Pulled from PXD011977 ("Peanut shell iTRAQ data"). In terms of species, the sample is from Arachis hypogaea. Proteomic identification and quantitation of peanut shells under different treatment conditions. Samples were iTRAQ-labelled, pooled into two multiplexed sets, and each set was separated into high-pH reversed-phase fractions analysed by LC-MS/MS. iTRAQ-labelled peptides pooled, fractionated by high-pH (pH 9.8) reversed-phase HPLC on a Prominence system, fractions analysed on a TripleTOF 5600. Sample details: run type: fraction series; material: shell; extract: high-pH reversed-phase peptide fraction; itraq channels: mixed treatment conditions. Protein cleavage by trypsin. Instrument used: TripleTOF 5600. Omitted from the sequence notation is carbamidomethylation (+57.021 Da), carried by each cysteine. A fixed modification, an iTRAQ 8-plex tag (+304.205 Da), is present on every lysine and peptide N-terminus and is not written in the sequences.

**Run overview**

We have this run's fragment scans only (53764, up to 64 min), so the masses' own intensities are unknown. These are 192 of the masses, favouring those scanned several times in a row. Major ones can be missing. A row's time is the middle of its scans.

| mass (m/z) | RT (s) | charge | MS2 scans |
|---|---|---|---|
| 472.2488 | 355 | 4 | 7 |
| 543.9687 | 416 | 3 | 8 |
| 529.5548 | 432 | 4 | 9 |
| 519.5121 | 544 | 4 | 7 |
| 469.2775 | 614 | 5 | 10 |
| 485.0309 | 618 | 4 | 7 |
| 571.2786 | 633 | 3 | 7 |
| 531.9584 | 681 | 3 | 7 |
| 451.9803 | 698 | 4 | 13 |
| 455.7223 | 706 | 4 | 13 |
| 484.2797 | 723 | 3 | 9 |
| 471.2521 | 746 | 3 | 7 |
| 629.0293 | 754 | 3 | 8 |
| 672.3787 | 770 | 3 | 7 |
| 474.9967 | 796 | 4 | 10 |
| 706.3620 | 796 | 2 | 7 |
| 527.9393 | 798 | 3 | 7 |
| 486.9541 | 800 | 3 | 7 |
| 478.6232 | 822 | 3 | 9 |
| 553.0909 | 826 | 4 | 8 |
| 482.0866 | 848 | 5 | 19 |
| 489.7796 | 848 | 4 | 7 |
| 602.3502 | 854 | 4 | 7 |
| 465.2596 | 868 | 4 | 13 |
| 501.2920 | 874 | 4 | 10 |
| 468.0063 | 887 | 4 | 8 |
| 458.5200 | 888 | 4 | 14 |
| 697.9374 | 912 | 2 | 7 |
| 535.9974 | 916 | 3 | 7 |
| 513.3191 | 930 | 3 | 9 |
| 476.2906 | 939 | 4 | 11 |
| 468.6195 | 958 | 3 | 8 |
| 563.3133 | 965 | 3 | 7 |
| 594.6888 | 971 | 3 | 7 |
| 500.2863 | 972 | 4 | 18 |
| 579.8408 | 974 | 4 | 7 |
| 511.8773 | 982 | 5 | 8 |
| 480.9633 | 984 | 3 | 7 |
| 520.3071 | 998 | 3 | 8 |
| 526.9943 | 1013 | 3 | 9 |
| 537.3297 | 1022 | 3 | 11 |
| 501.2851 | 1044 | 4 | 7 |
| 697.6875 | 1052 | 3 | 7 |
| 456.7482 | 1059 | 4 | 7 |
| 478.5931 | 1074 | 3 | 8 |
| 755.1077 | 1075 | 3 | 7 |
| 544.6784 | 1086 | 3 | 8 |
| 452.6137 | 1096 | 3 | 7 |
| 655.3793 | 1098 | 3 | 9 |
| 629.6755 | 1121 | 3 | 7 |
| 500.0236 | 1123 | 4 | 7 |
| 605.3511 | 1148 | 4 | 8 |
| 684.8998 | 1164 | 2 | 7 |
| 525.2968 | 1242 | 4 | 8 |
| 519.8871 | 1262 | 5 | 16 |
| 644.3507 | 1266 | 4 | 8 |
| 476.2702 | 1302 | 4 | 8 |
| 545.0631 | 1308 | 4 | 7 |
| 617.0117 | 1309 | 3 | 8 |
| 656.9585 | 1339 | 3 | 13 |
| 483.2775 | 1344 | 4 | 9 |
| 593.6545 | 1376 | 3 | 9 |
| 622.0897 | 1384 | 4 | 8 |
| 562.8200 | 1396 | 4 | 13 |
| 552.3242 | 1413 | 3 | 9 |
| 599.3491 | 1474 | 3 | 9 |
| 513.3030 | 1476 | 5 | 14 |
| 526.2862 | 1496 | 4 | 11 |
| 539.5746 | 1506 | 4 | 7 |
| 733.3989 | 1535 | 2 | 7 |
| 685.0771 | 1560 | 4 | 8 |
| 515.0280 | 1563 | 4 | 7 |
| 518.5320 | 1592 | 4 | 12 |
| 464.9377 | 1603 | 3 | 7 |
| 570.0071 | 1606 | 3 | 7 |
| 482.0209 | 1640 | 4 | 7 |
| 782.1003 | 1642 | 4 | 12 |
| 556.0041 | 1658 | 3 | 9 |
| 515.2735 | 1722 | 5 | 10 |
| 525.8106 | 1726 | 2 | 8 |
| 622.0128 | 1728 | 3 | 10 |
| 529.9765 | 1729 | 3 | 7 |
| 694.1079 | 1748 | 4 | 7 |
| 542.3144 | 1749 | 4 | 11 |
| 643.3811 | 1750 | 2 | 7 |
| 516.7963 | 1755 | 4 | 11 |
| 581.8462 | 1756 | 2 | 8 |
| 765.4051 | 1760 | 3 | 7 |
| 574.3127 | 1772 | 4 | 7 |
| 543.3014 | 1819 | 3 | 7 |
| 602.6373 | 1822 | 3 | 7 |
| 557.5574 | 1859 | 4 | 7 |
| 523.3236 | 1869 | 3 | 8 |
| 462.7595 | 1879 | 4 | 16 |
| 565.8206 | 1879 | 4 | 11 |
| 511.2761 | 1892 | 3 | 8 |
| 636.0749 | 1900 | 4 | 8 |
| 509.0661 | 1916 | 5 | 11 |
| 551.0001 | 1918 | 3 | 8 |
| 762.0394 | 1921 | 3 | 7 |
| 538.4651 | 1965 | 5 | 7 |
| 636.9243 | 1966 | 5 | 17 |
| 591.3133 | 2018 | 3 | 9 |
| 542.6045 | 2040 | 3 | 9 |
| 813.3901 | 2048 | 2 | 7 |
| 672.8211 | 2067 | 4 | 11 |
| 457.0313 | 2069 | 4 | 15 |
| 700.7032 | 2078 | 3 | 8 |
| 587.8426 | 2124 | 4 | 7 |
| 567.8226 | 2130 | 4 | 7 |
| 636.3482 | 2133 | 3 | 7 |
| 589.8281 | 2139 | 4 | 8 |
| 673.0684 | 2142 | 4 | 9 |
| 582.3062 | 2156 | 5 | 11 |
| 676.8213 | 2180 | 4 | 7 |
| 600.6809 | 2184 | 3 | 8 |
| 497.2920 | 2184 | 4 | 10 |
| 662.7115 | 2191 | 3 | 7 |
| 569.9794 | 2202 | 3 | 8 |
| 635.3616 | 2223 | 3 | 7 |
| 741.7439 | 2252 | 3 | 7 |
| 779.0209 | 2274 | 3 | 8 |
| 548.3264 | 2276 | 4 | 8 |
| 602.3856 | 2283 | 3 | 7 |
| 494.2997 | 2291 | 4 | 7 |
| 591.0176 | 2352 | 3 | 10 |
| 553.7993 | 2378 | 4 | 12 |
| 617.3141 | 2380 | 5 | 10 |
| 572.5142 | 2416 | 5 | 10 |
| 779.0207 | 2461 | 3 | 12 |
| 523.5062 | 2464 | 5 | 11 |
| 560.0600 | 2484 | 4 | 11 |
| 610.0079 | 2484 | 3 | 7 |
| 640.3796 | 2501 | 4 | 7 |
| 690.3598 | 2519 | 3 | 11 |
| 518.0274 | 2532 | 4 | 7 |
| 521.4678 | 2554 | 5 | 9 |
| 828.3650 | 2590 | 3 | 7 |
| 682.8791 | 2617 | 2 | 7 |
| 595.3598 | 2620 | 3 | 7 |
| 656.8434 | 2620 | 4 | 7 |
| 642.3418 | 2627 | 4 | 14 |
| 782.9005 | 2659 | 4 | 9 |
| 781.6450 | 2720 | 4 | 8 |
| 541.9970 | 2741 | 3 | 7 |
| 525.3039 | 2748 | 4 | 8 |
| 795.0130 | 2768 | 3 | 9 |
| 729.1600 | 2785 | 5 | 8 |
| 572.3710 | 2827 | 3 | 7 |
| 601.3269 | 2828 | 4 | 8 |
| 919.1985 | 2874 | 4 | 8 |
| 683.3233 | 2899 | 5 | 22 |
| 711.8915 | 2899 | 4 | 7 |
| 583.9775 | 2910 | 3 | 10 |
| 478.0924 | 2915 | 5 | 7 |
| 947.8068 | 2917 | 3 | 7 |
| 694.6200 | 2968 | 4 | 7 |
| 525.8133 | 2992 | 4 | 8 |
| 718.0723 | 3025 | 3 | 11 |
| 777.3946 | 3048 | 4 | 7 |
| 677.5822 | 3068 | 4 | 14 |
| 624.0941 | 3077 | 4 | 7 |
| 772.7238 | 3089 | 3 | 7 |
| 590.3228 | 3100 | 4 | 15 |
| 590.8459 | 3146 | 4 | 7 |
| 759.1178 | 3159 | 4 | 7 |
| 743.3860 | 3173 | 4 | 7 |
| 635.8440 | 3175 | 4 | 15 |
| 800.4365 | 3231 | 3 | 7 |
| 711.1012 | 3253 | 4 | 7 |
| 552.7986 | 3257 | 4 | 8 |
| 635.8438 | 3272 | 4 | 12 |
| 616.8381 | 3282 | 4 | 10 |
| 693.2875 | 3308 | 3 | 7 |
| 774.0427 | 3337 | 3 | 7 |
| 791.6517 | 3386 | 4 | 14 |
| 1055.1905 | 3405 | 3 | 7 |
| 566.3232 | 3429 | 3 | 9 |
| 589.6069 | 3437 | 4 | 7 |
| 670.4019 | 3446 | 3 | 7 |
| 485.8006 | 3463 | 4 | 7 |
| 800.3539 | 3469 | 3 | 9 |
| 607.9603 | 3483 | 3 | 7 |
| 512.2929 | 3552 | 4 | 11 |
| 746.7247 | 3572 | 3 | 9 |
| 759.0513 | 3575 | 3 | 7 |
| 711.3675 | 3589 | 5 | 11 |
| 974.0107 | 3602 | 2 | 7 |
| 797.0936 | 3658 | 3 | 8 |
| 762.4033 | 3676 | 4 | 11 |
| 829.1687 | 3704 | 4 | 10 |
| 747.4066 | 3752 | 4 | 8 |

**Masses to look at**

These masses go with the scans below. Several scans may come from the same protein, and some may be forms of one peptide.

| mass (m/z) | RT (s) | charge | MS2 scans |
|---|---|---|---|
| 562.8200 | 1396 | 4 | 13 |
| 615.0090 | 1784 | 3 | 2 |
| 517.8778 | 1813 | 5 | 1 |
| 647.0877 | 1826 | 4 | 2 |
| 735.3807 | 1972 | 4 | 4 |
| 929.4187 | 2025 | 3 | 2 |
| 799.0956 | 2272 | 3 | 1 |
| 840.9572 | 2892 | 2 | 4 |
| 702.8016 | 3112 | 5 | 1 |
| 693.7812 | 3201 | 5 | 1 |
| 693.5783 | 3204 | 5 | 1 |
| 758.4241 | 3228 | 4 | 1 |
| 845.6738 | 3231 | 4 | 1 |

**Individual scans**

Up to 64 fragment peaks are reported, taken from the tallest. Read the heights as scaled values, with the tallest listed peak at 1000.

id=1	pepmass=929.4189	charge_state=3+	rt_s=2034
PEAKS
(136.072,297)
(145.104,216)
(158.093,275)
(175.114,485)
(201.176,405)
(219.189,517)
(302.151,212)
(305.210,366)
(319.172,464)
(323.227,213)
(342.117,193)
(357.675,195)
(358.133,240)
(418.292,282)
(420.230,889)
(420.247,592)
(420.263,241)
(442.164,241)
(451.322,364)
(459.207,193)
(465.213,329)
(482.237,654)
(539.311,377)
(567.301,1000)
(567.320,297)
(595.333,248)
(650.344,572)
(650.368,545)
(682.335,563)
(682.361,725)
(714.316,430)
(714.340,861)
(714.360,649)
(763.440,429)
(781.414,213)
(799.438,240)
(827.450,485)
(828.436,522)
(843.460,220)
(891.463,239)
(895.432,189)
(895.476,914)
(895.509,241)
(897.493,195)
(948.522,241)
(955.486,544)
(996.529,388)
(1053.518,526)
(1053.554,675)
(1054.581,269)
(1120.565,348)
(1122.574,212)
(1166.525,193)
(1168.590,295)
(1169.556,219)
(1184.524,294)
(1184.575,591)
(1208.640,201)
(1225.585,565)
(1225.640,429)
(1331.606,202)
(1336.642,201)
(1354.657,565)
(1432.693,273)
Fragment matches:
319.172	y3
482.237	y4
682.361	y6
781.414	y7
895.476	y9
996.529	y10
1053.518	y11
1225.585	y13
420.247	b1
567.301	b2
714.340	b3
955.486	b5
1184.575	b8
1331.606	b9
1432.693	b10
158.093	y1-NH3
302.151	y3-NH3
465.213	y4-NH3
650.344	b3-CH4SO
1120.565	b8-CH4SO
1166.525	b8-H2O
539.311	a2
305.210	tag ion
Rank 1: DFM(ox)IQGGDFTEGN(deam)GTGGVSIYGSR [fairly confident]
Source protein: Peptidyl-prolyl cis-trans isomerase (Ahy_A09g045088, A0A445BLI6)

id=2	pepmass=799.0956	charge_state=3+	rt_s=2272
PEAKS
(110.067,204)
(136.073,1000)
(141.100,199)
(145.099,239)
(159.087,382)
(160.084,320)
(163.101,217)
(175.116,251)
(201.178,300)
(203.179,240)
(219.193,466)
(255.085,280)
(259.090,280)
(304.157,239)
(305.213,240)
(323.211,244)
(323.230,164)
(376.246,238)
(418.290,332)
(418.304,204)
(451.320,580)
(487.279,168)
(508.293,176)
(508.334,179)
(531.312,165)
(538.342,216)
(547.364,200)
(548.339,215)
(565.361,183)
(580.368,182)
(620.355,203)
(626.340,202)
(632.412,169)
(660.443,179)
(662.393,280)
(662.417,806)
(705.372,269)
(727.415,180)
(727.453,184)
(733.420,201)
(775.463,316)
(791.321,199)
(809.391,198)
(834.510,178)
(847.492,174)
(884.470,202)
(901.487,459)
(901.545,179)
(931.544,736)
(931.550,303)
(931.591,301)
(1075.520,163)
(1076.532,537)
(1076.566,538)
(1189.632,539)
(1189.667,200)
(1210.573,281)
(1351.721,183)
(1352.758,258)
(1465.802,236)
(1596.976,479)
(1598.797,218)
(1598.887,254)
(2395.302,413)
Fragment matches:
451.320	y1
565.361	y2
662.417	y3
834.510	y5
931.550	y6
418.290	b1
1351.721	b9
548.339	y2-NH3
1189.667	y8-H2O
136.073	Y immonium
305.213	tag ion
Rank 1: IELNGEDLYLPTAPNK [tentative]
Source protein: 1-phosphatidylinositol 4-kinase (Ahy_A08g038202, A0A445BT37), if the peptide is right

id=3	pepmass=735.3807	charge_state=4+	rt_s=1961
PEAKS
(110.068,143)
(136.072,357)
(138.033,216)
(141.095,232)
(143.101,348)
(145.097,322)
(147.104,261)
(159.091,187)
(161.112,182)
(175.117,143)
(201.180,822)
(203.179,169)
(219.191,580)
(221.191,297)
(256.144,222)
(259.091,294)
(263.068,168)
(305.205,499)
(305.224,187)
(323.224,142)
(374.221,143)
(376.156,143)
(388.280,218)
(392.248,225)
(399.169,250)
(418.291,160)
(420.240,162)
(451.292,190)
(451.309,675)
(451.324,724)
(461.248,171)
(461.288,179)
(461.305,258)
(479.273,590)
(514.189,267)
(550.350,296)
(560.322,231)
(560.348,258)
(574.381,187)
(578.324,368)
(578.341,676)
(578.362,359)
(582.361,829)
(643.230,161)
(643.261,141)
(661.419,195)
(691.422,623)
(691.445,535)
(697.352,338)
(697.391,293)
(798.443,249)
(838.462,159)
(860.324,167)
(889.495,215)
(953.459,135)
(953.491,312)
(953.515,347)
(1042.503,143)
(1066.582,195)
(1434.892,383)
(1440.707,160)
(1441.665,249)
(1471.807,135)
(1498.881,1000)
Fragment matches:
451.324	y1
582.361	y2
697.391	y3
798.443	y4
1042.503	y6
392.248	b1
479.273	b2
578.341	b3
691.422	b4
838.462	b5
953.491	b6
1066.582	b7
1498.881	b8
889.495	b6-CH4SO
1434.892	b8-CH4SO
550.350	a3
376.156	int LM(ox)D
399.169	int PWD
661.419	int DIK
159.091	W immonium
Rank 1: SSVLM(ox)DIKPWDDETDMK [confident]
Source protein: Translation elongation factor EF1B beta/delta subunit guanine nucleotide exchange domain-containing protein (Ahy_B09g095099, A0A444XCY9)

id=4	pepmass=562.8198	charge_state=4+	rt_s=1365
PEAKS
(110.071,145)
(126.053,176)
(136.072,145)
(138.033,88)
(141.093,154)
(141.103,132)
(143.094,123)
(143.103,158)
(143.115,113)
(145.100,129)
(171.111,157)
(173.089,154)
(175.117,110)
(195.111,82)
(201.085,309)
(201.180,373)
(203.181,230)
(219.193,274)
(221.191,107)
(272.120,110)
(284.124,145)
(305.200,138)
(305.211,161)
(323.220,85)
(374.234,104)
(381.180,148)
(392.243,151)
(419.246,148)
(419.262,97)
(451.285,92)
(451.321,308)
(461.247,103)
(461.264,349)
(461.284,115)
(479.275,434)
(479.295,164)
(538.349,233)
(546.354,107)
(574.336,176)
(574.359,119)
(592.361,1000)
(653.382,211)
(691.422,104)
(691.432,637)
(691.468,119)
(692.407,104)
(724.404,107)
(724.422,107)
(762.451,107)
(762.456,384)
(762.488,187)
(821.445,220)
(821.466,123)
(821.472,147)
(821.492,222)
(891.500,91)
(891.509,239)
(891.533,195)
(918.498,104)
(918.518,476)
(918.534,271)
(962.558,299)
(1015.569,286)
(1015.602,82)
Fragment matches:
451.321	y1
538.349	y2
653.382	y3
724.422	y4
821.466	y5
918.518	y6
1015.569	y7
392.243	b1
479.275	b2
592.361	b3
691.432	b4
762.456	b5
891.509	b6
962.558	b7
461.264	b2-H2O
574.359	b3-H2O
451.285	a2
195.111	int PP
284.124	int PAD
381.180	int PPAD
305.211	tag ion
Rank 1: SSLVAEAVATPPPADSK [confident]
Source protein: Translation elongation factor EF1B beta/delta subunit guanine nucleotide exchange domain-containing protein (Ahy_B09g095099, A0A444XCY9)

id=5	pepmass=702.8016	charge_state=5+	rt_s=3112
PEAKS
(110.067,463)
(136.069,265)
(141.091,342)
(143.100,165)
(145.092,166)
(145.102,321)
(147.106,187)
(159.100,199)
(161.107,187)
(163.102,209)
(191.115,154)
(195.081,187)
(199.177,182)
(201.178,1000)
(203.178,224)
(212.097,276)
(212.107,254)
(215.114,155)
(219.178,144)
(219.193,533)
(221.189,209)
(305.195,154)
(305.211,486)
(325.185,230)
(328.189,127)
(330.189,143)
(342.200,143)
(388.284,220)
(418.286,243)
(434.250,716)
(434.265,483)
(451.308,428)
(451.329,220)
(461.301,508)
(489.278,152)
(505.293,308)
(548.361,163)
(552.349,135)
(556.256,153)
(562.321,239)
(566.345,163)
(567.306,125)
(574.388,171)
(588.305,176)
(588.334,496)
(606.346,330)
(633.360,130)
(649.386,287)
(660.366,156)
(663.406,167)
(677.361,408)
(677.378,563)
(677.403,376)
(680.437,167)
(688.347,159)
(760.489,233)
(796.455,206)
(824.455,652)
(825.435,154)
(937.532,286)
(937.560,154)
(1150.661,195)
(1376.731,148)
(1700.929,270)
Fragment matches:
680.437	y3
1150.661	y7
1376.731	y9
1700.929	y12
434.250	b1
505.293	b2
606.346	b3
677.378	b4
824.455	b5
937.532	b6
663.406	y3-NH3
567.306	y7-NH3^2
588.334	b3-H2O
649.386	a4
796.455	a5
325.185	int PNL
328.189	int LDV
342.200	int LLD
688.347	int PNLPEH
760.489	int DVLK
305.211	tag ion
Rank 1: EATAFLLDVLKPNLPEHGYLQTK [fairly confident]
Source protein: Clathrin heavy chain (Ahy_B10g103140, A0A444X3L0)

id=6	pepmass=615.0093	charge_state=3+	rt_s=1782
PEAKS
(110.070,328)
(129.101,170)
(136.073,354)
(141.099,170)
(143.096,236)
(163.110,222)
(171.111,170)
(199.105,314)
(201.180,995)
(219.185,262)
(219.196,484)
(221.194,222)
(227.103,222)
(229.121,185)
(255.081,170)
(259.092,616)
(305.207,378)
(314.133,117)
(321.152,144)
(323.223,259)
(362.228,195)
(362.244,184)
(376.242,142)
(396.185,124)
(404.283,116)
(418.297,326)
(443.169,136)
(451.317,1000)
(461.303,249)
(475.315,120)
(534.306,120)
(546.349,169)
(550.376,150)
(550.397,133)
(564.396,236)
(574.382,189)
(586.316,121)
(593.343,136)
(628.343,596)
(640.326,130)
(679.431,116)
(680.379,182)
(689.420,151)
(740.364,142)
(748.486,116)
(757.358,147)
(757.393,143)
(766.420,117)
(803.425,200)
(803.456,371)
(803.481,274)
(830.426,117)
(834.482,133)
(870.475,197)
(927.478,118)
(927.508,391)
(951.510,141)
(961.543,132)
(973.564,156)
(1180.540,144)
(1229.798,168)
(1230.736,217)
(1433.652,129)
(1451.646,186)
Fragment matches:
628.343	y5
757.393	y6
870.475	y7
927.478	y8
362.228	b1
461.303	b2
574.382	b3
689.420	b4
803.456	b5
973.564	b7
740.364	y6-NH3
Rank 1: GVLDNIGIEPQVER [confident]
Source protein: Peptidase S49 domain-containing protein (Ahy_B10g105173, A0A444X7E3)

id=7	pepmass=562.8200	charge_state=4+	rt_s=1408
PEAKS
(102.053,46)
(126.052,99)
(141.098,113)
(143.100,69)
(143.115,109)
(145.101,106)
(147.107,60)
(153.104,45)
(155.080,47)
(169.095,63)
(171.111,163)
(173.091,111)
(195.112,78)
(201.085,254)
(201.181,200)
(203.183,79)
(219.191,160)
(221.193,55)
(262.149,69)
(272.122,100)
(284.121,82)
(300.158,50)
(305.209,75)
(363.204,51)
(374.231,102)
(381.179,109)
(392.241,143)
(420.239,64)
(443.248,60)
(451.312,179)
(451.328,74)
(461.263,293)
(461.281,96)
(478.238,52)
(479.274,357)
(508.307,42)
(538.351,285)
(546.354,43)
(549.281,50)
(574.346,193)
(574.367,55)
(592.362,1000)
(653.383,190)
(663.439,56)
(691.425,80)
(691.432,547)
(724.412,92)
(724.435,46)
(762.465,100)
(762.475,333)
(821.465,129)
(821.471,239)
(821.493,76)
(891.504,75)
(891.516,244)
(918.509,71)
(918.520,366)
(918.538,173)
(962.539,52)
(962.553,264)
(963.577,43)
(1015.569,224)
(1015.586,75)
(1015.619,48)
The same precursor as scan 4. Shared peaks include scan 4's b7, y1, y2, y3, y4, y5, y6 and y7.
Fragment matches:
451.312	y1
538.351	y2
653.383	y3
724.412	y4
821.465	y5
918.520	y6
1015.569	y7
392.241	b1
479.274	b2
592.362	b3
691.432	b4
762.465	b5
891.504	b6
962.553	b7
461.263	b2-H2O
574.346	b3-H2O
155.080	int AT-H2O
169.095	int PA
171.111	int VA
173.091	int AT
195.112	int PP
201.085	int AE
272.122	int AEA
284.121	int PAD
363.204	int PPPA
381.179	int PPAD
Rank 1: SSLVAEAVATPPPADSK [confident]
Source protein: Translation elongation factor EF1B beta/delta subunit guanine nucleotide exchange domain-containing protein (Ahy_B09g095099, A0A444XCY9)

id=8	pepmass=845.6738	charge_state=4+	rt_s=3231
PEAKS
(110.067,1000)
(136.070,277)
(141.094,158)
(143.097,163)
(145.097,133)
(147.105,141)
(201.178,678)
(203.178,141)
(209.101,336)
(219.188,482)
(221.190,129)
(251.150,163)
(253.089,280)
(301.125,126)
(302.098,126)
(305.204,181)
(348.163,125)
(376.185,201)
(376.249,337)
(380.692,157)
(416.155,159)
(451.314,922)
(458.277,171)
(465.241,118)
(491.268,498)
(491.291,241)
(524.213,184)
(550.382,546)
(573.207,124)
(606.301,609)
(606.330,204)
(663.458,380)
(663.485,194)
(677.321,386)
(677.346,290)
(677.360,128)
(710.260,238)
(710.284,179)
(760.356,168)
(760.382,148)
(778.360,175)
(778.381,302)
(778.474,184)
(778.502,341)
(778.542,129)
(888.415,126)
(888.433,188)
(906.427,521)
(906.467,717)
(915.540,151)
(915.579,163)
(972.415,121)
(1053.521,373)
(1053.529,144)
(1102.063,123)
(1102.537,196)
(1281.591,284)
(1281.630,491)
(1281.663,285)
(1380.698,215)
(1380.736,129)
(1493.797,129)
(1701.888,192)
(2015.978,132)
Fragment matches:
451.314	y1
550.382	y2
663.458	y3
778.502	y4
915.540	y5
458.277	y5^2
376.249	b1
491.268	b2
606.301	b3
677.346	b4
778.381	b5
1053.521	b7
1281.630	b9
1380.698	b10
1493.797	b11
1701.888	b13
906.427	b22^3
760.382	b5-H2O
888.433	b6-H2O
302.098	int DDA
376.185	int FLD
416.155	int YHD
465.241	int DVIH
Rank 1: ADDATQFLDVIHAAEDADVYHDLVK [confident]
Source protein: Clathrin heavy chain (Ahy_B10g103140, A0A444X3L0)

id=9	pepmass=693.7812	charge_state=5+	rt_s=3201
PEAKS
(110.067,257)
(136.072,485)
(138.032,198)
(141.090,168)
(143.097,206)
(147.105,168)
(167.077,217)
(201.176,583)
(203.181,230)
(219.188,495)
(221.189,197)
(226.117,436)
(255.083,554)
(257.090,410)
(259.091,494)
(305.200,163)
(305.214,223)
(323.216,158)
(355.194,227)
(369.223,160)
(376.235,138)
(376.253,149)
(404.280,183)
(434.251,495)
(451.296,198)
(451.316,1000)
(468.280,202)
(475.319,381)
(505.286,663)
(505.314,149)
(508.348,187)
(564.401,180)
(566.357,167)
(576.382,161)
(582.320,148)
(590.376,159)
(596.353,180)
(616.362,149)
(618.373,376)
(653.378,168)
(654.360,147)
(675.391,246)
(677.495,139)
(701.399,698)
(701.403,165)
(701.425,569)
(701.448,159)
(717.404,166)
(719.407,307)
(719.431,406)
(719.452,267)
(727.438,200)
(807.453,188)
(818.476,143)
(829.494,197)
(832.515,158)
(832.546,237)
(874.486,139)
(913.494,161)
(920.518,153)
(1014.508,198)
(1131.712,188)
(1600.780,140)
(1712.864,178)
Fragment matches:
451.316	y1
653.378	y3
1014.508	y6
1712.864	y12
913.494	y13^2
434.251	b1
505.286	b2
618.373	b3
719.431	b4
832.515	b5
701.403	b4-H2O
590.376	a3
355.194	int PSIG
468.280	int PSIGI
582.320	int PSIGIN
305.214	tag ion
Rank 1: EALTLPSIGINPQLITFTHVTMESDK isolated at M+1 [leaning]; EALTLPSIGIN(deam)PQLITFTHVTMESDK [doubtful]
Source protein: Clathrin heavy chain (Ahy_B10g103140, A0A444X3L0)

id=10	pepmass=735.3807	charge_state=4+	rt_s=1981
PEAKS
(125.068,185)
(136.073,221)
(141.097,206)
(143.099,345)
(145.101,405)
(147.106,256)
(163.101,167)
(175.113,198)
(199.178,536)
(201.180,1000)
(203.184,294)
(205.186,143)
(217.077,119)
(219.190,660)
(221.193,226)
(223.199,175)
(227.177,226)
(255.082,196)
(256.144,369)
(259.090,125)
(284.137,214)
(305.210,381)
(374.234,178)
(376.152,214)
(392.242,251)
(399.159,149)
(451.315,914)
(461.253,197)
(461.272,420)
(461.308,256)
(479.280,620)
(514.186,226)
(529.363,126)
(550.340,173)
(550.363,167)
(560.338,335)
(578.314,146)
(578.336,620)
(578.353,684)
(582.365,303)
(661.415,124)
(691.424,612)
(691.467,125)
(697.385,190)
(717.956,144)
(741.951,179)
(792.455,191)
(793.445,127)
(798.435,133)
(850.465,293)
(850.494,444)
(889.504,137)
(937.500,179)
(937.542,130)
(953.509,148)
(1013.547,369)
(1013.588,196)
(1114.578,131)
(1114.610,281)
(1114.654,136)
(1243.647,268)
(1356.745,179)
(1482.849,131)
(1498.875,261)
Same precursor as scan 3 and at about the same time. Shared peaks include scan 3's b3, b4, b6, b8, y1, y2, y3 and y4.
Fragment matches:
451.315	y1
582.365	y2
697.385	y3
798.435	y4
392.242	b1
479.280	b2
578.353	b3
691.424	b4
953.509	b6
1498.875	b8
461.272	b2-H2O
560.338	b3-H2O
550.340	a3
376.152	int LM(ox)D
661.415	int DIK
Rank 1: SSVLM(ox)DIKPWDDETDMK [fairly confident]; SSVLMDIKPW(ox)DDETDMK [doubtful]
Source protein: Translation elongation factor EF1B beta/delta subunit guanine nucleotide exchange domain-containing protein (Ahy_B09g095099, A0A444XCY9)

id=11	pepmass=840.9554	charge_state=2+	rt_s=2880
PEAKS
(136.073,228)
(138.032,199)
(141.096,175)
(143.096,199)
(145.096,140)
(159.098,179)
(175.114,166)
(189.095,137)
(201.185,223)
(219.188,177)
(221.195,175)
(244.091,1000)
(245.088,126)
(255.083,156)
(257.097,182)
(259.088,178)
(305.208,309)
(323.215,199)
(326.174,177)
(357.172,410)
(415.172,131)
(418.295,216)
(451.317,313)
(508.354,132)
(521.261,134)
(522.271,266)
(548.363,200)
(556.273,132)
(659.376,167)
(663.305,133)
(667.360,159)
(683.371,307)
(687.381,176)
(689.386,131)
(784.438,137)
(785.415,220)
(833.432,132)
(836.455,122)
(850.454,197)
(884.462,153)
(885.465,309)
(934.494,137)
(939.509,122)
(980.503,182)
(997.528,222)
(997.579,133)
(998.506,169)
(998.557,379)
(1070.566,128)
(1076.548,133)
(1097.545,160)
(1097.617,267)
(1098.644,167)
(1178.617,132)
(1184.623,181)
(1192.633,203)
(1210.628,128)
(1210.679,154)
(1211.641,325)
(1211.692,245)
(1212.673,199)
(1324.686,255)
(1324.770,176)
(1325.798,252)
Fragment matches: no ion series assigned
Rank 1: no peptide assigned

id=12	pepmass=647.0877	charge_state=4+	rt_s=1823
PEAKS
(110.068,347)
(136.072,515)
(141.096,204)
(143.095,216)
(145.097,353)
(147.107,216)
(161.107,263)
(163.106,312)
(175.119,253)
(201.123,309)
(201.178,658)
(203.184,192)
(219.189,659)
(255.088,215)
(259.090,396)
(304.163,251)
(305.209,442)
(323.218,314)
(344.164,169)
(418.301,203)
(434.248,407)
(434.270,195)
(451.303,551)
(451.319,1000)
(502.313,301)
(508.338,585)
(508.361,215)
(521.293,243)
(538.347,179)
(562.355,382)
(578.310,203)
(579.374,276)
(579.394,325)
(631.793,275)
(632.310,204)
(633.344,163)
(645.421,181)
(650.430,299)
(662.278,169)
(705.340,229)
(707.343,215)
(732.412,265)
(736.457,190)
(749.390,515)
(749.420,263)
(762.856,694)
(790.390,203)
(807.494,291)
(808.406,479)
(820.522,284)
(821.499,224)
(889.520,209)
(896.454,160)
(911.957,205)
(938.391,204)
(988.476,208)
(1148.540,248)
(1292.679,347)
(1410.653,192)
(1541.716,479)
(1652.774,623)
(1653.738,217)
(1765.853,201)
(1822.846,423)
Fragment matches:
451.319	y1
579.374	y2
820.522	y5
434.248	b1
521.293	b2
749.390	b4
896.454	b5
1148.540	b7
631.793	b8^2
705.340	b9^2
762.856	b10^2
1652.774	b11
1765.853	b12
1822.846	b13
562.355	y2-NH3
Rank 1: ESIDFHDNFDQIGLAQK [confident]
Source protein: Clathrin heavy chain (Ahy_B10g103140, A0A444X3L0)

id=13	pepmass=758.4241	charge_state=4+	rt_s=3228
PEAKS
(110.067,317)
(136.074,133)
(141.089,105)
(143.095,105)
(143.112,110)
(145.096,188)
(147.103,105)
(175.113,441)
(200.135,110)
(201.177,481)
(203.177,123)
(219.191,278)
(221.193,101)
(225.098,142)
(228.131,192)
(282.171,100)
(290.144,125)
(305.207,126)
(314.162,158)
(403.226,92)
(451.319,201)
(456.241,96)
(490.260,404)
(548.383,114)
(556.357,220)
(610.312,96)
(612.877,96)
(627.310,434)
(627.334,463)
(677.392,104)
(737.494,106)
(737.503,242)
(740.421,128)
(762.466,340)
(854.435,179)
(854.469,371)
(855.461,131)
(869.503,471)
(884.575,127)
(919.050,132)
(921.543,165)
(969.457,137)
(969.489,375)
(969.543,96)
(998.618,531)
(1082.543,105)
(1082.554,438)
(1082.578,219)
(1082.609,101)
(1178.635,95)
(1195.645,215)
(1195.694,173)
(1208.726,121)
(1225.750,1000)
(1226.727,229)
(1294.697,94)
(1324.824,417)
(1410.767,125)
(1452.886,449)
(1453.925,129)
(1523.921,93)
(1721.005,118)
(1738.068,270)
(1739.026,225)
Fragment matches:
290.144	y2
403.226	y3
490.260	y4
627.310	y5
314.162	y5^2
854.435	y7
969.489	y8
1082.554	y9
1195.645	y10
1294.697	y11
737.503	b1
884.575	b2
998.618	b3
556.357	b4^2
1225.750	b5
1324.824	b6
1452.886	b7
1523.921	b8
762.466	b8^2
1178.635	y10-NH3
1208.726	b5-NH3
225.098	int HS
228.131	int NL
456.241	int LLDN
Rank 1: KFNLNVQAVNVLLDNIHSIDR [confident]
Source protein: Clathrin heavy chain (Ahy_B10g103140, A0A444X3L0)

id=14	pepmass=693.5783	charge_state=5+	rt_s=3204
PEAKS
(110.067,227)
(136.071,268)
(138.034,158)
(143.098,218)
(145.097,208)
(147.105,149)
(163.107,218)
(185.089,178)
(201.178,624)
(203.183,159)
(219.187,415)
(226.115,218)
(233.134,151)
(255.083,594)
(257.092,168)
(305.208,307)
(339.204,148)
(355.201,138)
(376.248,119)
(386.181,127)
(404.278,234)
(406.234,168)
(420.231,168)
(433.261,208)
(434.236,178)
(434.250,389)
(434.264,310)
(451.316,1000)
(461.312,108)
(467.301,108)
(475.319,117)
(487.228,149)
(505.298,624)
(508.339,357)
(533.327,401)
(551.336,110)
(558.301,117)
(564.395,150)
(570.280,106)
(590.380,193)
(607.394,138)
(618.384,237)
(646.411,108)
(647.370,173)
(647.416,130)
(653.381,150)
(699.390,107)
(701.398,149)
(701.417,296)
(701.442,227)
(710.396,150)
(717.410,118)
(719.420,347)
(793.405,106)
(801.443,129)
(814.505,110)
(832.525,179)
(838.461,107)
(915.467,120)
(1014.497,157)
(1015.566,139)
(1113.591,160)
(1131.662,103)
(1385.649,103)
Fragment matches:
451.316	y1
653.381	y3
1014.497	y6
1113.591	y7
434.250	b1
505.298	b2
618.384	b3
719.420	b4
701.417	b4-H2O
814.505	b5-H2O
590.380	a3
339.204	int PQL
355.201	int PSIG
386.181	int FTH
487.228	int TFTH
Rank 1: EALTLPSIGINPQLITFTHVTMESDK [fairly confident]
Source protein: Clathrin heavy chain (Ahy_B10g103140, A0A444X3L0)

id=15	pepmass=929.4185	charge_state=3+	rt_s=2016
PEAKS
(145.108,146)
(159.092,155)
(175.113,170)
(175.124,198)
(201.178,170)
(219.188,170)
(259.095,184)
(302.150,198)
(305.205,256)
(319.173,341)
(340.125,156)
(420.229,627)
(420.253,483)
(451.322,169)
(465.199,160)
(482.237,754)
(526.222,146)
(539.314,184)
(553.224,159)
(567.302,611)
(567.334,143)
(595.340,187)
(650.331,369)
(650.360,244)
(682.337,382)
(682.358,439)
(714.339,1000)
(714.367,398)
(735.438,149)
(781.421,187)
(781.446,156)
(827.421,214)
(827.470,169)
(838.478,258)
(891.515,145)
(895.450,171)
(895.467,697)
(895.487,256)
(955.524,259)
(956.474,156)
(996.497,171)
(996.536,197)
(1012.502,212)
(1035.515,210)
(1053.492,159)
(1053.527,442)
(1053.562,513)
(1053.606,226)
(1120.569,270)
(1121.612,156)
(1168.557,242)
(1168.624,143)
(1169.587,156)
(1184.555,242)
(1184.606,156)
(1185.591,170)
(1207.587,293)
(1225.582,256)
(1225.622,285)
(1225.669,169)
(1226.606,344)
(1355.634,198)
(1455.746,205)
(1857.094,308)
Same precursor as scan 1 and at about the same time. Recurring here: scan 1's b8, y3, y4, y6, y7, y9, y11 and y13.
Fragment matches:
319.173	y3
482.237	y4
682.358	y6
781.421	y7
895.467	y9
996.497	y10
1053.527	y11
1168.557	y12
1225.582	y13
567.302	b2
714.339	b3
827.421	b4
1012.502	b6
1184.555	b8
302.150	y3-NH3
1035.515	y11-H2O
1207.587	y13-H2O
539.314	a2
Rank 1: DFM(ox)IQGGDFTEGN(deam)GTGGVSIYGSR [confident]
Source protein: Peptidyl-prolyl cis-trans isomerase (Ahy_A09g045088, A0A445BLI6)

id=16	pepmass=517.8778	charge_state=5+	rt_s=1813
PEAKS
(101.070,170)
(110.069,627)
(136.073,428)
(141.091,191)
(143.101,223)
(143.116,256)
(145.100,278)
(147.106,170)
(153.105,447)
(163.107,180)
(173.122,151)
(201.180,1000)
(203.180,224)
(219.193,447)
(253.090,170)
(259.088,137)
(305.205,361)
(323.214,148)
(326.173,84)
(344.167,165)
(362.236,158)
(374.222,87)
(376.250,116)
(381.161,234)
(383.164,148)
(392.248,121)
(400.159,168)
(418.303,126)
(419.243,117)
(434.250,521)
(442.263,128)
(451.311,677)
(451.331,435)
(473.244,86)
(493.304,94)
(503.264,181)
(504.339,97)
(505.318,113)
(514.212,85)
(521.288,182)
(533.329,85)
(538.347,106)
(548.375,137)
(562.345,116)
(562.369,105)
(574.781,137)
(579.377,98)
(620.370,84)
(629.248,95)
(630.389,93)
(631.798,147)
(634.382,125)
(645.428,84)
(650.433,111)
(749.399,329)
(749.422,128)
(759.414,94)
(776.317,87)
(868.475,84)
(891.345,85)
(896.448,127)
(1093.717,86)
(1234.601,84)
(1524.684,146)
The same neutral mass as scan 12, in a different charge state and at about the same time. The peaks in common include scan 12's b1, b2, b4, b8^2, y1 and y2.
Fragment matches:
451.311	y1
579.377	y2
434.250	b1
521.288	b2
634.382	b3
749.399	b4
574.781	b7^2
631.798	b8^2
1524.684	b10
562.345	y2-NH3
400.159	int DFH
101.070	Q immonium
110.069	H immonium
Rank 1: ESIDFHDNFDQIGLAQK [confident]
Source protein: Clathrin heavy chain (Ahy_B10g103140, A0A444X3L0)

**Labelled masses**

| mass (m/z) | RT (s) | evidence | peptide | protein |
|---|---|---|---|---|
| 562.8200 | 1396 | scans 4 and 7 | SSLVAEAVATPPPADSK | Translation elongation factor EF1B beta/delta subunit guanine nucleotide exchange domain-containing protein (A0A444XCY9) |
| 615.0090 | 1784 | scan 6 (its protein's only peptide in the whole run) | GVLDNIGIEPQVER | Peptidase S49 domain-containing protein (A0A444X7E3) (rests on one peptide) |
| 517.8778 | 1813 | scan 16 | ESIDFHDNFDQIGLAQK | Clathrin heavy chain (A0A444X3L0) |
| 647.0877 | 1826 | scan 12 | ESIDFHDNFDQIGLAQK | Clathrin heavy chain (A0A444X3L0) |
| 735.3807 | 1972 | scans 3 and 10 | SSVLM(ox)DIKPWDDETDMK | Translation elongation factor EF1B beta/delta subunit guanine nucleotide exchange domain-containing protein (A0A444XCY9) |
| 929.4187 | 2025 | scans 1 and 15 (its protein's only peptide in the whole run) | DFM(ox)IQGGDFTEGN(deam)GTGGVSIYGSR | Peptidyl-prolyl cis-trans isomerase (A0A445BLI6) (rests on one peptide) |
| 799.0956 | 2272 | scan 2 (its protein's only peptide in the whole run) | IELNGEDLYLPTAPNK (uncertain) | 1-phosphatidylinositol 4-kinase (A0A445BT37), if the peptide is right (rests on one peptide) |
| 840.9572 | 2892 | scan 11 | unknown | - |
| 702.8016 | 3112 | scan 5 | EATAFLLDVLKPNLPEHGYLQTK | Clathrin heavy chain (A0A444X3L0) |
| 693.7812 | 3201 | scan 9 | EALTLPSIGINPQLITFTHVTMESDK isolated at M+1 (uncertain) | Clathrin heavy chain (A0A444X3L0) |
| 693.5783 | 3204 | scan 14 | EALTLPSIGINPQLITFTHVTMESDK | Clathrin heavy chain (A0A444X3L0) |
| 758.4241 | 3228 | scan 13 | KFNLNVQAVNVLLDNIHSIDR | Clathrin heavy chain (A0A444X3L0) |
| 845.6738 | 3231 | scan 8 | ADDATQFLDVIHAAEDADVYHDLVK | Clathrin heavy chain (A0A444X3L0) |

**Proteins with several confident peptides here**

- Scans 3, 4, 7 and 10: 2 peptides of Translation elongation factor EF1B beta/delta subunit guanine nucleotide exchange domain-containing protein (Ahy_B09g095099, A0A444XCY9). These scans cover residues 87-103 and 147-163 of its 235 residues.
- Scans 5, 8, 9, 12, 13, 14 and 16: 5 peptides of Clathrin heavy chain (Ahy_B10g103140, A0A444X3L0). These scans cover residues 13-38, 576-598, 1090-1110, 1147-1171 and 1498-1514 of its 1703 residues.